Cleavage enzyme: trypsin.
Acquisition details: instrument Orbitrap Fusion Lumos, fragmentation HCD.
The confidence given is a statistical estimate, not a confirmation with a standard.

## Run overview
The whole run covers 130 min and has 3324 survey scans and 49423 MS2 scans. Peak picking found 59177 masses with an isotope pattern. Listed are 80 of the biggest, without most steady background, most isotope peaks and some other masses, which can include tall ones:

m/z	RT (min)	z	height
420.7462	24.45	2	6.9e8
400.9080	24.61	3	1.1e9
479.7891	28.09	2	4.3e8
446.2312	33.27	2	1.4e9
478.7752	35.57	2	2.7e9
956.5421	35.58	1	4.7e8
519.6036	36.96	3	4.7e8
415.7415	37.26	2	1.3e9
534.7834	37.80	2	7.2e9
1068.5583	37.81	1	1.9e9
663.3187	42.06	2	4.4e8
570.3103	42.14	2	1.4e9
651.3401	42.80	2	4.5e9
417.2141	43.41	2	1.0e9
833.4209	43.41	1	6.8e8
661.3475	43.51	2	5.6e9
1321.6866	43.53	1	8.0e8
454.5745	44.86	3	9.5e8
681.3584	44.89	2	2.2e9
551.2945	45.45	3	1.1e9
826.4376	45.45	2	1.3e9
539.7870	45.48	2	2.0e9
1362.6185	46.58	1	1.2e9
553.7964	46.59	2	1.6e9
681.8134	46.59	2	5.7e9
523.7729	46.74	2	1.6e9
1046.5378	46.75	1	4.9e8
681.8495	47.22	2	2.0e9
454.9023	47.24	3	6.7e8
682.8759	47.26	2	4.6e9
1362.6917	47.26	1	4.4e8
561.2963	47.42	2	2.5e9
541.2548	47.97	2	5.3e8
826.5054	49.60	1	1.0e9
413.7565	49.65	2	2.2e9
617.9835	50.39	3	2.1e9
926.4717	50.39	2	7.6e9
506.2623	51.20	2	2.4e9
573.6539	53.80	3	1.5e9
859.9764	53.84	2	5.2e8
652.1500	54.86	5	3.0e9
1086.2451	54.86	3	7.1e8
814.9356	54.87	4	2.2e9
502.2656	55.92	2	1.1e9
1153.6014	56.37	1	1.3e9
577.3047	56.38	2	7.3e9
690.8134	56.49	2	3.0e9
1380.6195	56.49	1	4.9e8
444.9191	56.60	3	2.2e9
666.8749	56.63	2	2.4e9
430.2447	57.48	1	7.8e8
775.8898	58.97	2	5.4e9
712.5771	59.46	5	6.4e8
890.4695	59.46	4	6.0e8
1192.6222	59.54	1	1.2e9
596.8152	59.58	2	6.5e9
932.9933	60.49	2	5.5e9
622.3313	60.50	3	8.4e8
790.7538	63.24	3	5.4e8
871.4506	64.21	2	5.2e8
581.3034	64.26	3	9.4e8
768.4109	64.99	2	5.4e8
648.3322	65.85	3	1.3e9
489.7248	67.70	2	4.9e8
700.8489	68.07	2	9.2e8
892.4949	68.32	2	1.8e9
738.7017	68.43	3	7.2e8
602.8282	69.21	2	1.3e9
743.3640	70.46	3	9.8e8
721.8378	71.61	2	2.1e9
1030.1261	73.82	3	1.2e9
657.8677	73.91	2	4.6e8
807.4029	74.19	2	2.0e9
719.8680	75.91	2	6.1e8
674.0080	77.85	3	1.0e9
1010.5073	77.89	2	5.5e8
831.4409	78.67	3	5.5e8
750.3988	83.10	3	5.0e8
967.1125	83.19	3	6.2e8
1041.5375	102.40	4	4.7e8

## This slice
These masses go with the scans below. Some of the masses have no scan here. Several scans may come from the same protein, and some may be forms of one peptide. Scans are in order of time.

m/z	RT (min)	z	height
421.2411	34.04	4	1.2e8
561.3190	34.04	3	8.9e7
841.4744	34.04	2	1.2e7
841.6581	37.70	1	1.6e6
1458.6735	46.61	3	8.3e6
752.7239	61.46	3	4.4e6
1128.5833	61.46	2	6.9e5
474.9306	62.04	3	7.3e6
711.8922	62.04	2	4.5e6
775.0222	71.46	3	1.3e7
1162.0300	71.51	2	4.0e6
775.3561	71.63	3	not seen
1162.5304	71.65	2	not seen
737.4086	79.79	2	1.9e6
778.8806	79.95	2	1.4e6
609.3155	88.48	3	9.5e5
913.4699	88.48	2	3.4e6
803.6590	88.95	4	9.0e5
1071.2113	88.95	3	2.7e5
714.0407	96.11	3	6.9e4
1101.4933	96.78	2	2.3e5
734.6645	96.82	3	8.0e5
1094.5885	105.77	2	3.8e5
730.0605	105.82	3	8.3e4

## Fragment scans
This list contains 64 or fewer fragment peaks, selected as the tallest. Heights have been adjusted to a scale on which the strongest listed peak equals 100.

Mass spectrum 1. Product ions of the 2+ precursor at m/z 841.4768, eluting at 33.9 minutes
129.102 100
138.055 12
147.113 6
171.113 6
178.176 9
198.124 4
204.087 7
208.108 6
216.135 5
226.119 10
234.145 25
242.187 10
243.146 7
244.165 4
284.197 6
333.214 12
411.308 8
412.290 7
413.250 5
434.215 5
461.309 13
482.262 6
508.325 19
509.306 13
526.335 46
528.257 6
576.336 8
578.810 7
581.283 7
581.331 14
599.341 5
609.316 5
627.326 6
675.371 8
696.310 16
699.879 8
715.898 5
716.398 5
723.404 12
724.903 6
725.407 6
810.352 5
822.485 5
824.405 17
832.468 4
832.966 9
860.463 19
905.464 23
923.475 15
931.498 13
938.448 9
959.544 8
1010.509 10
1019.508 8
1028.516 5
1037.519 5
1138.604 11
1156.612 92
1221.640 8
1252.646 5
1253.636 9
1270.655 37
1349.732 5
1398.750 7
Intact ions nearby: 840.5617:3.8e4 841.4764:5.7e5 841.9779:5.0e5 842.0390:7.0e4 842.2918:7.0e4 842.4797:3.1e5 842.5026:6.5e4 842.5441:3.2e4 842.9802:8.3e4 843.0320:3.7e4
Peptide: LGIKNPQAHFDKVSK
Confidence: 0.99
What each peak is: 129.102 y1-H2O; 1156.612 y10; 526.335 b5; 1270.655 y11; 234.145 y2; 508.325 b5-H2O; 860.463 y7; 696.310 int(PQAHFD); 461.309 y4; 931.498 y8; 509.306 b5-NH3; 723.404 y6; 333.214 y3; 1138.604 y10-H2O; 242.187 int(IK); 226.119 int(PQ); 832.966 p-NH3++; 1253.636 y11-NH3; 1221.640 b11; 699.879 y12++; 959.544 b9; 576.336 y5; 675.371 b12++; 1398.750 y12; 581.283 int(PQAHF); 412.290 b4; 578.810 y10++; 243.146 int(KN); 147.113 y1; 171.113 b2; 725.407 b13++ isotope; 724.903 b13++; 528.257 int(HFDK); 284.197 b3; 1349.732 b12; 434.215 int(PQAH); 716.398 b13-NH3++; 1252.646 y11-H2O; 822.485 b8; 216.135 y2-H2O; 715.898 b13-H2O++; 413.250 int(GIKN); 832.468 p-H2O++; 198.124 int(PQ-CO)

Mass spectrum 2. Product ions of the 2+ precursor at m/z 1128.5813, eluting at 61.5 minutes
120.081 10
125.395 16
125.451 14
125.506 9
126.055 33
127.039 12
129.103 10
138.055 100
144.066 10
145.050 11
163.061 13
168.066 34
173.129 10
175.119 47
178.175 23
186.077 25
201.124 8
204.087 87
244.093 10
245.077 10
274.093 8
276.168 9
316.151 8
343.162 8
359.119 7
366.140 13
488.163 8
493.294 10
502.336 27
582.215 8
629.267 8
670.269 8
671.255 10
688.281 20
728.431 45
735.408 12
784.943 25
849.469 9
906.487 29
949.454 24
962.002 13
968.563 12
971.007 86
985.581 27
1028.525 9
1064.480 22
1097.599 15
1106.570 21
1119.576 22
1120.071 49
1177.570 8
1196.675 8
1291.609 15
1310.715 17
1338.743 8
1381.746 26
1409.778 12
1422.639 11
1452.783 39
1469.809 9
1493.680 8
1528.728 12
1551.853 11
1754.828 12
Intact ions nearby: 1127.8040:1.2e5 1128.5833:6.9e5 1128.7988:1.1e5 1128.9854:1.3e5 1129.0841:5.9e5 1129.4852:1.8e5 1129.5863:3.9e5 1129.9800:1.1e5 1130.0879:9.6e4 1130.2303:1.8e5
Peptide: SLDENEVAANVETRPELITR
Confidence: 0.99
What each peak is: 971.007 y17++; 1120.071 p-NH3++; 175.119 y1; 728.431 y6; 1452.783 y13-NH3; 906.487 y16++; 985.581 y8; 502.336 y4; 1381.746 y12-NH3; 784.943 y14++; 1119.576 p-H2O++; 688.281 b6; 1310.715 y11-NH3; 1097.599 y9-NH3; 962.002 y17-H2O++; 1754.828 b16; 1528.728 b14; 968.563 y8-NH3; 735.408 y13++; 1551.853 y14-NH3; 245.077 int(DE); 244.093 int(EN); 173.129 a2; 671.255 b6-NH3; 276.168 y2; 1028.525 y18++; 849.469 y15++; 1469.809 y13; 670.269 b6-H2O; 316.151 b3; 343.162 int(NEV); 488.163 int(DENE); 1196.675 y10-NH3; 201.124 b2; 359.119 int(DEN)

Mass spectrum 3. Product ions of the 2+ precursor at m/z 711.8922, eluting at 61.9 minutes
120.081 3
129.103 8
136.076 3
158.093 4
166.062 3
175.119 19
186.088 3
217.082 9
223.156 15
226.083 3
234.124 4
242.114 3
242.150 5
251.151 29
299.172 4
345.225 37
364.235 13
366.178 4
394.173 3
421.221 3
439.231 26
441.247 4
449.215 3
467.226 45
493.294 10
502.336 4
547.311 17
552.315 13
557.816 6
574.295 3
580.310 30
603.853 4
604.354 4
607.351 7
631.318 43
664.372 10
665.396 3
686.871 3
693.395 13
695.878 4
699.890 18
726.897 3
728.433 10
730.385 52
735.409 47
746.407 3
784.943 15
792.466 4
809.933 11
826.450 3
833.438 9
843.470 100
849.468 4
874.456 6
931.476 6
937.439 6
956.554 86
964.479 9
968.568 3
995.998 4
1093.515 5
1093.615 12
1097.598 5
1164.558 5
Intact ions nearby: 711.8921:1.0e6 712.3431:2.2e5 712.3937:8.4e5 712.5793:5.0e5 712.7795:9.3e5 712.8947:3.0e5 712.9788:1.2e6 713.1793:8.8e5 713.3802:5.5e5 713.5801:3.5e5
Peptide: TDLHLLVGNDGLR
Confidence: 0.99
What each peak is: 843.470 y8; 956.554 y9; 730.385 y7; 467.226 b4; 631.318 y6; 345.225 y3; 580.310 b5; 251.151 int(LH); 439.231 a4; 175.119 y1; 547.311 y10++; 223.156 int(LH-CO); 693.395 b6; 364.235 int(LHL); 552.315 a5; 1093.615 y10; 217.082 b2; 792.466 b7; 604.354 y11++ isotope; 366.178 int(DLH); 158.093 y1-NH3; 603.853 y11++; 574.295 y5; 826.450 y8-NH3; 449.215 b4-H2O; 665.396 a6

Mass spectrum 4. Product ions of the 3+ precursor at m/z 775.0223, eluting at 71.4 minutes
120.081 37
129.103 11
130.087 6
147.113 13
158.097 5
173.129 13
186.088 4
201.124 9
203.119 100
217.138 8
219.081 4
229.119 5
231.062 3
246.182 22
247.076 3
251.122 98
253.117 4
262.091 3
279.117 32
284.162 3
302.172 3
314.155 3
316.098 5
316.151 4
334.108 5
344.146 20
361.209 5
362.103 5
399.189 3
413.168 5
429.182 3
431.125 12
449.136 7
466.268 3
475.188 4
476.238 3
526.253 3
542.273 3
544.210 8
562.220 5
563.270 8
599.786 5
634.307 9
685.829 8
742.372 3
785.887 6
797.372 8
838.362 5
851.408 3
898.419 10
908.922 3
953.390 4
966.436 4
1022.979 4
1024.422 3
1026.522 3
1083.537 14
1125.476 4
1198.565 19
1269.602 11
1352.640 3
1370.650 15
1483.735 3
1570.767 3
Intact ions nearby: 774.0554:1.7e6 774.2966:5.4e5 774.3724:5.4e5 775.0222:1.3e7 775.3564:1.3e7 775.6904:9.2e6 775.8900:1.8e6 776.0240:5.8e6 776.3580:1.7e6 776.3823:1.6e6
Peptide: FMLDDMSITAN[Deamidated]GKTYASDDVK
Confidence: 0.99
What each peak is: 251.122 a2; 120.081 imm(F); 279.117 b2; 246.182 y2; 344.146 int(LDD); 1198.565 y11; 1370.650 y13; 1083.537 y10; 147.113 y1; 173.129 int(SI-CO); 129.103 y1-H2O; 1269.602 y12; 898.419 y8; 634.307 y6; 201.124 int(SI); 797.372 y7; 563.270 y5; 685.829 y13++; 449.136 int(DDMS); 130.087 y1-NH3; 785.887 y15++; 362.103 int(DDM); 334.108 int(DMS); 361.209 y3; 599.786 y11++; 316.098 int(DMS-H2O); 229.119 int(LD); 219.081 int(MS); 1022.979 y19++; 475.188 int(MLDD); 966.436 y18++; 742.372 y14++; 302.172 int(SIT); 851.408 y16++; 247.076 int(DM); 542.273 y10++; 231.062 int(DD); 399.189 y7++; 908.922 y17++; 1483.735 y14; 284.162 int(SIT-H2O); 1570.767 y15; 476.238 y4; 1352.640 y13-H2O; 1026.522 y9

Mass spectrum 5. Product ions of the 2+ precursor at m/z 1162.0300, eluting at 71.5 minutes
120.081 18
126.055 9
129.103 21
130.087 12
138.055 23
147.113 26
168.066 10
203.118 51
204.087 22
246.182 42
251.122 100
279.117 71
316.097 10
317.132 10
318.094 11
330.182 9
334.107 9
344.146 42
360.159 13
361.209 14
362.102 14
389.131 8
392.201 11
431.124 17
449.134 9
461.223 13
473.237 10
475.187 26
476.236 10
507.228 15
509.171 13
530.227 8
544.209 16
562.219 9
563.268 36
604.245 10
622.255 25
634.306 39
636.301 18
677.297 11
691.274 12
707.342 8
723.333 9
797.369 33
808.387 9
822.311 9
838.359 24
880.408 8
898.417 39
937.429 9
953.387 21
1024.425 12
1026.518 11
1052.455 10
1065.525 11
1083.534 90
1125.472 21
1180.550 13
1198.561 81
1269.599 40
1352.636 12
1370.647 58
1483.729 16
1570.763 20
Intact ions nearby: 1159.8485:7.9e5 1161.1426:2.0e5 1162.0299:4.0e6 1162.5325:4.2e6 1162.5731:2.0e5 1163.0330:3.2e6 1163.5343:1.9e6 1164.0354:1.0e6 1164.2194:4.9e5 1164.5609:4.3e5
Same neutral mass as scan 4, at another charge and at about the same time. Recurring here: scan 4's y8, y9, y10, y11, y12, y13, y14 and y15.
Peptide: FMLDDMSITAN[Deamidated]GKTYASDDVK
Confidence: 0.99
What each peak is: 251.122 a2; 1083.534 y10; 1198.561 y11; 279.117 b2; 1370.647 y13; 344.146 int(LDD); 246.182 y2; 1269.599 y12; 898.417 y8; 634.306 y6; 563.268 y5; 797.369 y7; 475.187 int(MLDD); 147.113 y1; 622.255 b5; 129.103 y1-H2O; 1570.763 y15; 120.081 imm(F); 1483.729 y14; 507.228 b4; 362.102 int(DDM); 361.209 y3; 1180.550 y11-H2O; 360.159 int(MLD); 1352.636 y13-H2O; 130.087 y1-NH3; 318.094 int(SDD); 1026.518 y9; 392.201 b3; 1065.525 y10-H2O; 476.236 y4; 604.245 b5-H2O; 316.097 int(DMS-H2O); 449.134 int(DDMS); 822.311 b7-H2O; 334.107 int(DMS); 389.131 int(ASDD); 880.408 y8-H2O

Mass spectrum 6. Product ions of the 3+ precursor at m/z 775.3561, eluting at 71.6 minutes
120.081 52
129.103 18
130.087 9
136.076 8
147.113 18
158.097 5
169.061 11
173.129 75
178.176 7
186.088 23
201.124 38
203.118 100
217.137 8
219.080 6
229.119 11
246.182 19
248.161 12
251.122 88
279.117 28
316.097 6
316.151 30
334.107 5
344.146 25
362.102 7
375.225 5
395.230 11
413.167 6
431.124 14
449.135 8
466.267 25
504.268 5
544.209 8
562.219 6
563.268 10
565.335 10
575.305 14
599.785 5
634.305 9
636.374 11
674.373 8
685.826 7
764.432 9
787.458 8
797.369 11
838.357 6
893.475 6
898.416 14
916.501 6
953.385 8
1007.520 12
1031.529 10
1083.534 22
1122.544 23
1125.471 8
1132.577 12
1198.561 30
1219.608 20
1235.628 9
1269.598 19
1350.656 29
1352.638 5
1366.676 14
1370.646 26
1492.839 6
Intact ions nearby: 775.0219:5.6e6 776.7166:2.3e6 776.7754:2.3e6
Peptide: FMLDDMSITAN[Deamidated]GKTYASDDVK isolated at M+1
Confidence: 0.90
What each peak is: 251.122 a2; 120.081 imm(F); 1198.561 y11; 279.117 b2; 1370.646 y13; 344.146 int(LDD); 1083.534 y10; 246.182 y2; 1269.598 y12; 147.113 y1; 129.103 y1-H2O; 898.416 y8; 797.369 y7; 563.268 y5; 634.305 y6; 130.087 y1-NH3; 449.135 int(DDMS); 136.076 imm(Y); 685.826 y13++; 362.102 int(DDM); 316.097 int(DMS-H2O); 599.785 y11++; 334.107 int(DMS); 1352.638 y13-H2O

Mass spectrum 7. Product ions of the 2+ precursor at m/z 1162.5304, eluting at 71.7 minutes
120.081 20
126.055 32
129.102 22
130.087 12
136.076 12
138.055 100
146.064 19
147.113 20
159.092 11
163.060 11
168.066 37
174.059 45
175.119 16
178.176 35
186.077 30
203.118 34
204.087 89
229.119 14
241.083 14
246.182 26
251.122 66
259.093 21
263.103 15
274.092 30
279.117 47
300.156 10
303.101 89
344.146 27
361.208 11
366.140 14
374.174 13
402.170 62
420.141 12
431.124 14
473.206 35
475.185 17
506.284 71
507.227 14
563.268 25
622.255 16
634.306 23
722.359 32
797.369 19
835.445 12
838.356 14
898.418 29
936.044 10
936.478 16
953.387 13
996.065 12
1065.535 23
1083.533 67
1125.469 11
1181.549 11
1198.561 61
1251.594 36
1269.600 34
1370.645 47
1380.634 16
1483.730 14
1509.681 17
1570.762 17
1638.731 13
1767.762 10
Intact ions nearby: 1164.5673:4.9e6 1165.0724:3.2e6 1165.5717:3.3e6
Peptide: FMLDDMSITAN[Deamidated]GKTYASDDVK isolated at M+1
Confidence: 0.90
What each peak is: 1083.533 y10; 251.122 a2; 1198.561 y11; 1370.645 y13; 279.117 b2; 1251.594 y12-H2O; 1269.600 y12; 898.418 y8; 344.146 int(LDD); 246.182 y2; 563.268 y5; 634.306 y6; 129.102 y1-H2O; 147.113 y1; 120.081 imm(F); 797.369 y7; 475.185 int(MLDD); 1570.762 y15; 622.255 b5; 507.227 b4; 1483.730 y14; 130.087 y1-NH3; 136.076 imm(Y); 361.208 y3

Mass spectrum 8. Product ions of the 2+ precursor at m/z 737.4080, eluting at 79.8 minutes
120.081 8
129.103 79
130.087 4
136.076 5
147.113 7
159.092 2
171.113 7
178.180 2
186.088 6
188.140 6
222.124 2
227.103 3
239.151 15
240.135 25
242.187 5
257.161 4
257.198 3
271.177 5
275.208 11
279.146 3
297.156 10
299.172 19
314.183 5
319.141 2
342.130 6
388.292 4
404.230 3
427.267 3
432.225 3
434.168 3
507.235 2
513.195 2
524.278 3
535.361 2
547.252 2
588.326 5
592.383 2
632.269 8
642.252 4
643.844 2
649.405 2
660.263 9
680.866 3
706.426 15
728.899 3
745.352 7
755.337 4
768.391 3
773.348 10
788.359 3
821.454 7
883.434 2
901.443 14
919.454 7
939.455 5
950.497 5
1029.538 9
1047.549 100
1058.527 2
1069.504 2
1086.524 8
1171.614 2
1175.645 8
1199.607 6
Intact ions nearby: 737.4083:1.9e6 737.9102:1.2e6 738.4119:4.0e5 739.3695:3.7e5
Peptide: LGQKPEDGGGFLKK
Confidence: 0.99
What each peak is: 1047.549 y10; 129.103 y1-H2O; 299.172 b3; 706.426 y7; 275.208 y2; 1029.538 y10-H2O; 1175.645 y11; 1086.524 b11; 120.081 imm(F); 821.454 y8; 147.113 y1; 171.113 b2; 1199.607 b12; 342.130 int(PED); 186.088 int(GQ); 242.187 int(LK); 588.326 y11++; 950.497 y9; 314.183 int(GQK); 271.177 a3; 939.455 b10; 257.161 int(QK); 388.292 y3; 130.087 y1-NH3; 768.391 b7; 227.103 int(PE); 680.866 y13++; 257.198 y2-H2O; 728.899 p-NH3++; 427.267 b4; 524.278 y10++; 1069.504 b11-NH3; 513.195 int(PEDGGG); 592.383 y5; 319.141 int(GGGF); 1171.614 a12; 643.844 y12-NH3++; 1058.527 a11; 535.361 y4; 649.405 y6

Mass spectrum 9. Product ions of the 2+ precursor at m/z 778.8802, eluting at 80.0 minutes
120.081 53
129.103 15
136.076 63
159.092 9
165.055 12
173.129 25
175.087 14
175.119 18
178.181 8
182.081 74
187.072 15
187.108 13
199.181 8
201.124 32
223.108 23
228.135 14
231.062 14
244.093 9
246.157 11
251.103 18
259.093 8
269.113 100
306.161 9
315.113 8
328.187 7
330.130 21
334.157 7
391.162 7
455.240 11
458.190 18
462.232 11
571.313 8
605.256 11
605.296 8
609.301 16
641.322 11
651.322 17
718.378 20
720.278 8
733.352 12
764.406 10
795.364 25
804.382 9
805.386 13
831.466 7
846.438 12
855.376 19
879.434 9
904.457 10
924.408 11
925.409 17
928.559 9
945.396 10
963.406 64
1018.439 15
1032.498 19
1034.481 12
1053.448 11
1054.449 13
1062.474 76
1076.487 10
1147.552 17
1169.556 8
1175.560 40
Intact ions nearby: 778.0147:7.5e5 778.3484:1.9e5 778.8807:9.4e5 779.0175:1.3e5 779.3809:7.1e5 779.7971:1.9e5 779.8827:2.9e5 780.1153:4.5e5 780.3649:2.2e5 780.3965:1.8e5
Peptide: DDVQFDKDVLISY
Confidence: 0.99
What each peak is: 269.113 y2; 1062.474 b9; 182.081 y1; 963.406 b8; 136.076 imm(Y); 120.081 imm(F); 1175.560 b10; 201.124 int(IS); 173.129 int(IS-CO); 330.130 b3; 251.103 y2-H2O; 458.190 b4; 231.062 b2; 228.135 int(VQ); 1034.481 a9; 605.256 b5; 945.396 b8-H2O; 720.278 b6; 328.187 int(DVL); 391.162 int(QFD)

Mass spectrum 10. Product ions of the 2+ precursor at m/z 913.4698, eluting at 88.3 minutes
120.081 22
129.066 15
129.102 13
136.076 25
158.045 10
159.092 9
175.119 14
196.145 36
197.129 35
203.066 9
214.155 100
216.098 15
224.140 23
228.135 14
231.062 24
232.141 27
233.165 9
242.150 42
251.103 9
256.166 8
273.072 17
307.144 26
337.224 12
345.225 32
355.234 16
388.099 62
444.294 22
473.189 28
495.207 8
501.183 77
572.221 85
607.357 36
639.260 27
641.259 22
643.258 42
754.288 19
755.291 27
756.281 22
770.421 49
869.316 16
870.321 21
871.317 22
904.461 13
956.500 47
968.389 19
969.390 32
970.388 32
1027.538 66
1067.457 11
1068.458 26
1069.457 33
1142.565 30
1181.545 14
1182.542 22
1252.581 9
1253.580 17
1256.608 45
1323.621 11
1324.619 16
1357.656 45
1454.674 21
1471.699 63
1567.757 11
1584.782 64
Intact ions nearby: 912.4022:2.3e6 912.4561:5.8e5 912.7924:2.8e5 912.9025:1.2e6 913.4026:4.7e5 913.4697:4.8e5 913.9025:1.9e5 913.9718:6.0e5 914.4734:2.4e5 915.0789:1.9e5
Peptide: QILNTNDAWYYVLGR
Confidence: 0.99
What each peak is: 214.155 a2; 1027.538 y8; 1584.782 y13; 1471.699 y12; 770.421 y6; 956.500 y7; 1256.608 y10; 1357.656 y11; 242.150 b2; 607.357 y5; 345.225 y3; 1142.565 y9; 232.141 y2; 136.076 imm(Y); 224.140 b2-H2O; 444.294 y4; 1454.674 y12-NH3; 355.234 b3; 216.098 int(NT); 175.119 y1; 228.135 int(LN); 904.461 p-H2O++; 337.224 b3-H2O; 1567.757 y13-NH3; 159.092 imm(W)

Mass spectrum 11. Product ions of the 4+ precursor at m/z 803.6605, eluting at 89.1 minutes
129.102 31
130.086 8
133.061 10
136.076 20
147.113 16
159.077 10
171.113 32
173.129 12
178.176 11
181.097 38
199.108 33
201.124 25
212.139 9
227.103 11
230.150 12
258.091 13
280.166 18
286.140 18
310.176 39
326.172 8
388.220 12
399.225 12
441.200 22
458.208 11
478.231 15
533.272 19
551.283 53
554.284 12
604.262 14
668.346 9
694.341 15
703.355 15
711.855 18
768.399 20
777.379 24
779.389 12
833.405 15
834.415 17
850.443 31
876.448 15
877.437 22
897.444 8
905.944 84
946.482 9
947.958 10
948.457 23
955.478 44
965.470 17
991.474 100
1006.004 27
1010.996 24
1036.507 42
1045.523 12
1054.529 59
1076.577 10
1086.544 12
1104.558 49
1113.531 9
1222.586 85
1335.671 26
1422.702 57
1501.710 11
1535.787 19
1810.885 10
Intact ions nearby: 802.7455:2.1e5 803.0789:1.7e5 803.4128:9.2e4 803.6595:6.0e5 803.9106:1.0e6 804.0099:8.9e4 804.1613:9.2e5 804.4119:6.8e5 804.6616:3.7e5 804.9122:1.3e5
Peptide: ASTKYPEVDLPTVGSMLSIWADRPSAEYK
Confidence: 0.99
What each peak is: 991.474 b9; 1222.586 y10; 905.944 y16++; 1054.529 y19++; 1422.702 y12; 551.283 b5; 1104.558 b10; 955.478 y17++; 1036.507 y9; 310.176 y2; 181.097 int(PT-H2O); 199.108 int(PT); 171.113 int(PT-CO); 850.443 y7; 129.102 y1-H2O; 1006.004 y18++; 1335.671 y11; 201.124 int(TV); 777.379 b7; 441.200 int(PEVD); 877.437 y15++; 768.399 y13++; 136.076 imm(Y); 1535.787 y13; 533.272 b5-H2O; 711.855 y12++; 965.470 y8; 147.113 y1; 694.341 y6; 703.355 y19+++; 876.448 b8; 1045.523 y19-H2O++; 173.129 int(TV-CO); 388.220 b4; 230.150 int(TK); 1086.544 b10-H2O; 554.284 int(PEVDL); 779.389 y21+++; 227.103 int(PE); 159.077 b2; 1810.885 y16; 946.482 y17-H2O++; 212.139 int(TK-H2O); 668.346 y11++; 130.086 y1-NH3; 326.172 int(PEV)

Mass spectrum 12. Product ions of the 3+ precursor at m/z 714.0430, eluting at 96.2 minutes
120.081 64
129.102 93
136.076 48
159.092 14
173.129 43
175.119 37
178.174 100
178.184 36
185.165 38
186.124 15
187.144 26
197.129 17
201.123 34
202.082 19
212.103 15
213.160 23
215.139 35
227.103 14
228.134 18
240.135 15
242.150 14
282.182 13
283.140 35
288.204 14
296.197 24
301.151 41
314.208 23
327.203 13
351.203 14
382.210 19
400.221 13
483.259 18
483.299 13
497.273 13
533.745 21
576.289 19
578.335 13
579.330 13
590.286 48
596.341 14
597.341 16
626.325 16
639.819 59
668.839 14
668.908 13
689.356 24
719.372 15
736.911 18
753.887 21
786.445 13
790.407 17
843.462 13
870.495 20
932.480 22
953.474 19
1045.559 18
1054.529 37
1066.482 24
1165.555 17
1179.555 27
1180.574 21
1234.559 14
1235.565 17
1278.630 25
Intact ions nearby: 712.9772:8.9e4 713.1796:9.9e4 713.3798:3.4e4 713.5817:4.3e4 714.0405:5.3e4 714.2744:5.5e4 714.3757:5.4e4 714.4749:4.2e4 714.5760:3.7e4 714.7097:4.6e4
Peptide: LPETGTHDSAGLVVAGLMSTLA
Confidence: 0.50
What each peak is: 639.819 b13++; 590.286 b12++; 1179.555 b12; 1278.630 b13; 1066.482 b11; 689.356 b14++; 533.745 b11++

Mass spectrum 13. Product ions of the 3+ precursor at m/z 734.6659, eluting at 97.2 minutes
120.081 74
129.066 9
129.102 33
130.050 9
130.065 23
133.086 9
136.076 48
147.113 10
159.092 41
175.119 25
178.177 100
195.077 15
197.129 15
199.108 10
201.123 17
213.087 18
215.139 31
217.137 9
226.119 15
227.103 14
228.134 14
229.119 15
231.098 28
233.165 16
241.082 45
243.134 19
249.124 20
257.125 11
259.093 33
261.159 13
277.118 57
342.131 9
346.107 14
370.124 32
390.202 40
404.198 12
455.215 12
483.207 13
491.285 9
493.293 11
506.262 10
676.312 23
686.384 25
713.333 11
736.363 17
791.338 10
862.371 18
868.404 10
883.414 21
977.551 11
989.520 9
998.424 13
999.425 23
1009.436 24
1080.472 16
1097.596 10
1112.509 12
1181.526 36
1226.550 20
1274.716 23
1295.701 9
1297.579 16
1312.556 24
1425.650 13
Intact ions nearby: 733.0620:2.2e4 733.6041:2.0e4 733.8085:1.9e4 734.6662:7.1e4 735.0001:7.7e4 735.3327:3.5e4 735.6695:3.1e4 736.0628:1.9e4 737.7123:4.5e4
Peptide: EEEIFELMTAFADHNKDY
Confidence: 0.99
What each peak is: 120.081 imm(F); 136.076 imm(Y); 241.082 b2-H2O; 390.202 int(EIF); 1181.526 y10; 259.093 b2; 370.124 b3-H2O; 231.098 a2; 1009.436 y8; 1312.556 y11; 676.312 y5; 862.371 y7; 1080.472 y9; 1425.650 y12; 483.207 b4-H2O; 713.333 y12++; 791.338 y6

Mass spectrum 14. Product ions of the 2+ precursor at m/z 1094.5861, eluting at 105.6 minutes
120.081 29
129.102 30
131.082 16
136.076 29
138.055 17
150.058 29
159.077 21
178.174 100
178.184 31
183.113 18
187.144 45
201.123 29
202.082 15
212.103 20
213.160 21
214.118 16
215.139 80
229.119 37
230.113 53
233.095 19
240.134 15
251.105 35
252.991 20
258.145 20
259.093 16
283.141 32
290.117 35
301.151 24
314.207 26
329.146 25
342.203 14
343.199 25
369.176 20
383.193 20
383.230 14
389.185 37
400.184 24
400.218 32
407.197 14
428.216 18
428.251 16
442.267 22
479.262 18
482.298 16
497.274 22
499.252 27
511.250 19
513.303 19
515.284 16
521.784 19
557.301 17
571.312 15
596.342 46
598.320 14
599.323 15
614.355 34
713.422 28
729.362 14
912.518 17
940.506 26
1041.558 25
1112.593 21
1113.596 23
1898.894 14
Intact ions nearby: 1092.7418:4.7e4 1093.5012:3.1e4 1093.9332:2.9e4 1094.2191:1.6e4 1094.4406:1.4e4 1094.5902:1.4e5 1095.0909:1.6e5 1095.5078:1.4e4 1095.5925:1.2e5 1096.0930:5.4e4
Peptide: TLVNSVVAQEAVTQIVEVGTM
Confidence: 0.99
What each peak is: 215.139 b2; 596.342 b6-H2O; 187.144 a2; 389.185 y4-H2O; 251.105 y2; 290.117 y3-H2O; 614.355 b6; 400.218 int(VNSV); 283.141 int(VNS-H2O); 150.058 y1; 713.422 b7; 314.207 b3; 1041.558 b10; 329.146 int(AQE); 343.199 int(TQI); 400.184 int(AQEA); 301.151 int(VNS); 1113.596 b11 isotope; 497.274 b5-H2O; 442.267 int(VTQI); 1112.593 b11; 258.145 int(VGT); 233.095 y2-H2O; 428.216 int(VAQE); 912.518 b9; 428.251 b4; 515.284 b5; 240.134 int(VGT-H2O); 407.197 y4; 342.203 int(IVE)

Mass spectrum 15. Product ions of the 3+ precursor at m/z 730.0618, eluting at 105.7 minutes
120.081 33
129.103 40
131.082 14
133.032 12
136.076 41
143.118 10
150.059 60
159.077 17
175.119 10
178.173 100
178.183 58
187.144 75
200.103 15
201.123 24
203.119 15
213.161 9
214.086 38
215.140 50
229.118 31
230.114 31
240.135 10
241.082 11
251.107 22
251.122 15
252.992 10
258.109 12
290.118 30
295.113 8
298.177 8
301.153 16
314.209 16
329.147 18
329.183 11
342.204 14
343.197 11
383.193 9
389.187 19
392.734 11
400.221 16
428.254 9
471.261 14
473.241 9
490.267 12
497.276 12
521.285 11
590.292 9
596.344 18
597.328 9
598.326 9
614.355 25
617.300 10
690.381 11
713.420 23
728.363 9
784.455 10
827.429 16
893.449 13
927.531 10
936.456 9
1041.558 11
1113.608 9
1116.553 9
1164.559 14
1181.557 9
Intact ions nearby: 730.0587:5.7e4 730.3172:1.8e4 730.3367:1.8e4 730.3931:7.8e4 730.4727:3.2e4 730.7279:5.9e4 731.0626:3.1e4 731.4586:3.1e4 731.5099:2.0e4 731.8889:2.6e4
The same neutral mass as scan 14, in a different charge state and at about the same time. Shared peaks include scan 14's b2, b3, b4, b6, b7, b10, y1 and y2.
Peptide: TLVNSVVAQEAVTQIVEVGTM
Confidence: 0.90
What each peak is: 187.144 a2; 150.059 y1; 215.140 b2; 290.118 y3-H2O; 614.355 b6; 713.420 b7; 251.107 y2; 389.187 y4-H2O; 596.344 b6-H2O; 329.147 int(AQE); 314.209 b3; 301.153 int(VNS); 400.221 int(VNSV); 342.204 int(IVE); 497.276 b5-H2O; 1041.558 b10; 343.197 int(TQI); 329.183 int(VTQ); 617.300 y6-H2O; 784.455 b8; 428.254 b4; 597.328 b6-NH3

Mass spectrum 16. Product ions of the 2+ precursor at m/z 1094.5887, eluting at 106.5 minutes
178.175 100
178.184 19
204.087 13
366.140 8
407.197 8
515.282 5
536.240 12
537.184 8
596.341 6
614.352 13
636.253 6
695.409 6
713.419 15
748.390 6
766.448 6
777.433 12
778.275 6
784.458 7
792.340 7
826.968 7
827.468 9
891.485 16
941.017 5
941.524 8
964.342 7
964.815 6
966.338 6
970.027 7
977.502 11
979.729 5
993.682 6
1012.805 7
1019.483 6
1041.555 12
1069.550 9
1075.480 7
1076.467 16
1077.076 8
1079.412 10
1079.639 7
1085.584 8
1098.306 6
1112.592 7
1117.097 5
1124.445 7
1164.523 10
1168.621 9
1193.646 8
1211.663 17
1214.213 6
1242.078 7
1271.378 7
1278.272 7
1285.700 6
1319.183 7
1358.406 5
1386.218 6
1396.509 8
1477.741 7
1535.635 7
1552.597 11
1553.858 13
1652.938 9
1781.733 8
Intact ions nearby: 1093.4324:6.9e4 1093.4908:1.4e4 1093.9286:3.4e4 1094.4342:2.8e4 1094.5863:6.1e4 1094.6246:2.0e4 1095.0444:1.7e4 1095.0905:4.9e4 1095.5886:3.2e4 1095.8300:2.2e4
Same neutral mass as scan 15, in a different charge state. Shared peaks include scan 15's b6, b7, b8 and b10.
Peptide: TLVNSVVAQEAVTQIVEVGTM
Confidence: 0.99
What each peak is: 1211.663 b12; 713.419 b7; 1553.858 b15; 614.352 b6; 1041.555 b10; 536.240 y5; 977.502 y9; 1652.938 b16; 407.197 y4; 1085.584 p-H2O++; 1193.646 b12-H2O; 784.458 b8; 1112.592 b11; 766.448 b8-H2O; 596.341 b6-H2O; 695.409 b7-H2O; 748.390 y7; 515.282 b5

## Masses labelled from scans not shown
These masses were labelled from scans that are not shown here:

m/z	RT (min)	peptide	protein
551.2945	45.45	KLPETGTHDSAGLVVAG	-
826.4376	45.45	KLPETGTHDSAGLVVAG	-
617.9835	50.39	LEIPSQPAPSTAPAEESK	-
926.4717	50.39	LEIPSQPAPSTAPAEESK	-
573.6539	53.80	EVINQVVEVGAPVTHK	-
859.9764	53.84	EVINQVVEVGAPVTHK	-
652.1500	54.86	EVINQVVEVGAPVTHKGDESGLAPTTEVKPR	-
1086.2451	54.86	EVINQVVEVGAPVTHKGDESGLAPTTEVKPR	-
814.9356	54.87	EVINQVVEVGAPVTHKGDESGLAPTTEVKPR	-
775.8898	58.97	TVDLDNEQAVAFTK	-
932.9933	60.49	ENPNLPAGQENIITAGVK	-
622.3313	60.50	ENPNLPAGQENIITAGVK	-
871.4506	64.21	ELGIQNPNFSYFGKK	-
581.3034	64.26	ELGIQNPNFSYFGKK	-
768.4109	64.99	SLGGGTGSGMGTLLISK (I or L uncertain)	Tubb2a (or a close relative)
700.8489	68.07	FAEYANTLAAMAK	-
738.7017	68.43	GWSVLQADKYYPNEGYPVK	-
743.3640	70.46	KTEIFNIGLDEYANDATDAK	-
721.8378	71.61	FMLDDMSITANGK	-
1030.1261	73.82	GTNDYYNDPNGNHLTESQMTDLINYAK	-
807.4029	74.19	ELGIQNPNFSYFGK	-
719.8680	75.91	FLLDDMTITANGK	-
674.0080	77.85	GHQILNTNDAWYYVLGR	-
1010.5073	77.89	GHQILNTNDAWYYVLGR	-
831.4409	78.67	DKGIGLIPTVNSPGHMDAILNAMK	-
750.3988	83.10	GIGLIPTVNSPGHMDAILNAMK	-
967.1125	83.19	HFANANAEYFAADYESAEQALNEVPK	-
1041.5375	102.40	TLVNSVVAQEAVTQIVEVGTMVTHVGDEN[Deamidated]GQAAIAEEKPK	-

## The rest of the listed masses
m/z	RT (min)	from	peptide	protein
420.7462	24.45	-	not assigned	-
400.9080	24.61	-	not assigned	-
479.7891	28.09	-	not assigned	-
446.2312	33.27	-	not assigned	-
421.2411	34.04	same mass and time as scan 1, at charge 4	LGIKNPQAHFDKVSK	-
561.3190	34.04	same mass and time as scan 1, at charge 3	LGIKNPQAHFDKVSK	-
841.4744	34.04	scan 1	LGIKNPQAHFDKVSK	-
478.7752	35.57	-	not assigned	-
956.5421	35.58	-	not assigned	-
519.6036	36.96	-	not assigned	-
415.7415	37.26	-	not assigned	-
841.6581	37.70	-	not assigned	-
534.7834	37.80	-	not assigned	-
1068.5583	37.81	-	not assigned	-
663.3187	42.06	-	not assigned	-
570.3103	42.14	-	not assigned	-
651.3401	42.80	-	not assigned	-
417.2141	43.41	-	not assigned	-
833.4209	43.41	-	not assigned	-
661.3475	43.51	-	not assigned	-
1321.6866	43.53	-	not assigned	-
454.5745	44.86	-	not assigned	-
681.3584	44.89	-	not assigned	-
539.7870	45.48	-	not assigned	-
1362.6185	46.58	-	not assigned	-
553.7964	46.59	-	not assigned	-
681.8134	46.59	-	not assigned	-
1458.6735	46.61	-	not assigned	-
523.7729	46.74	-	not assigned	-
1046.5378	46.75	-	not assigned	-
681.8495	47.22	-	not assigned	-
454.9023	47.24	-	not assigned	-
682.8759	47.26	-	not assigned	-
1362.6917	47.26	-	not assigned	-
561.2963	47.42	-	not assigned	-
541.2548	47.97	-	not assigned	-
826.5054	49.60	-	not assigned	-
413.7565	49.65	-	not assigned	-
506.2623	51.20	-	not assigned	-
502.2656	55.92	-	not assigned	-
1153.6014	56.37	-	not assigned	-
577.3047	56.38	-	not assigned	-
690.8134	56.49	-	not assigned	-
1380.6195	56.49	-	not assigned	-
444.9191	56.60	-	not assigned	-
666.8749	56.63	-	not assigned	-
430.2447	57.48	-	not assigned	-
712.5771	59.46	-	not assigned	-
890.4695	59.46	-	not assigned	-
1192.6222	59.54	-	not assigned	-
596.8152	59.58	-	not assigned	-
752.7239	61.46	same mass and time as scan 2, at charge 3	SLDENEVAANVETRPELITR	-
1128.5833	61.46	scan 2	SLDENEVAANVETRPELITR	-
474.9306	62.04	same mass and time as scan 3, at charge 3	TDLHLLVGNDGLR	-
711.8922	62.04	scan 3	TDLHLLVGNDGLR	-
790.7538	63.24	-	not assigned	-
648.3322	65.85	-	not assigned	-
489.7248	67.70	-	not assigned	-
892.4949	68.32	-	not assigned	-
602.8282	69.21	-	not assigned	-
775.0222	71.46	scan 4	FMLDDMSITAN[Deamidated]GKTYASDDVK	-
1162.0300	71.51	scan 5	FMLDDMSITAN[Deamidated]GKTYASDDVK	-
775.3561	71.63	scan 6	FMLDDMSITAN[Deamidated]GKTYASDDVK isolated at M+1	-
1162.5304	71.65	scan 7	FMLDDMSITAN[Deamidated]GKTYASDDVK isolated at M+1	-
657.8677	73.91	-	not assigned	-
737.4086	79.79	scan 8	LGQKPEDGGGFLKK	-
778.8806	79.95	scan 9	DDVQFDKDVLISY	-
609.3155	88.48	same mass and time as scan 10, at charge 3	QILNTNDAWYYVLGR	-
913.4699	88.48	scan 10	QILNTNDAWYYVLGR	-
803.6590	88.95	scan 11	ASTKYPEVDLPTVGSMLSIWADRPSAEYK	-
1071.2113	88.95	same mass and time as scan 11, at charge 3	ASTKYPEVDLPTVGSMLSIWADRPSAEYK	-
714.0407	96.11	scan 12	LPETGTHDSAGLVVAGLMSTLA (only a guess)	-
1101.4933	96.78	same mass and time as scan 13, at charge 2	EEEIFELMTAFADHNKDY	-
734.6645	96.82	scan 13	EEEIFELMTAFADHNKDY	-
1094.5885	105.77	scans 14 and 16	TLVNSVVAQEAVTQIVEVGTM	-
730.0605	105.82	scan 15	TLVNSVVAQEAVTQIVEVGTM	-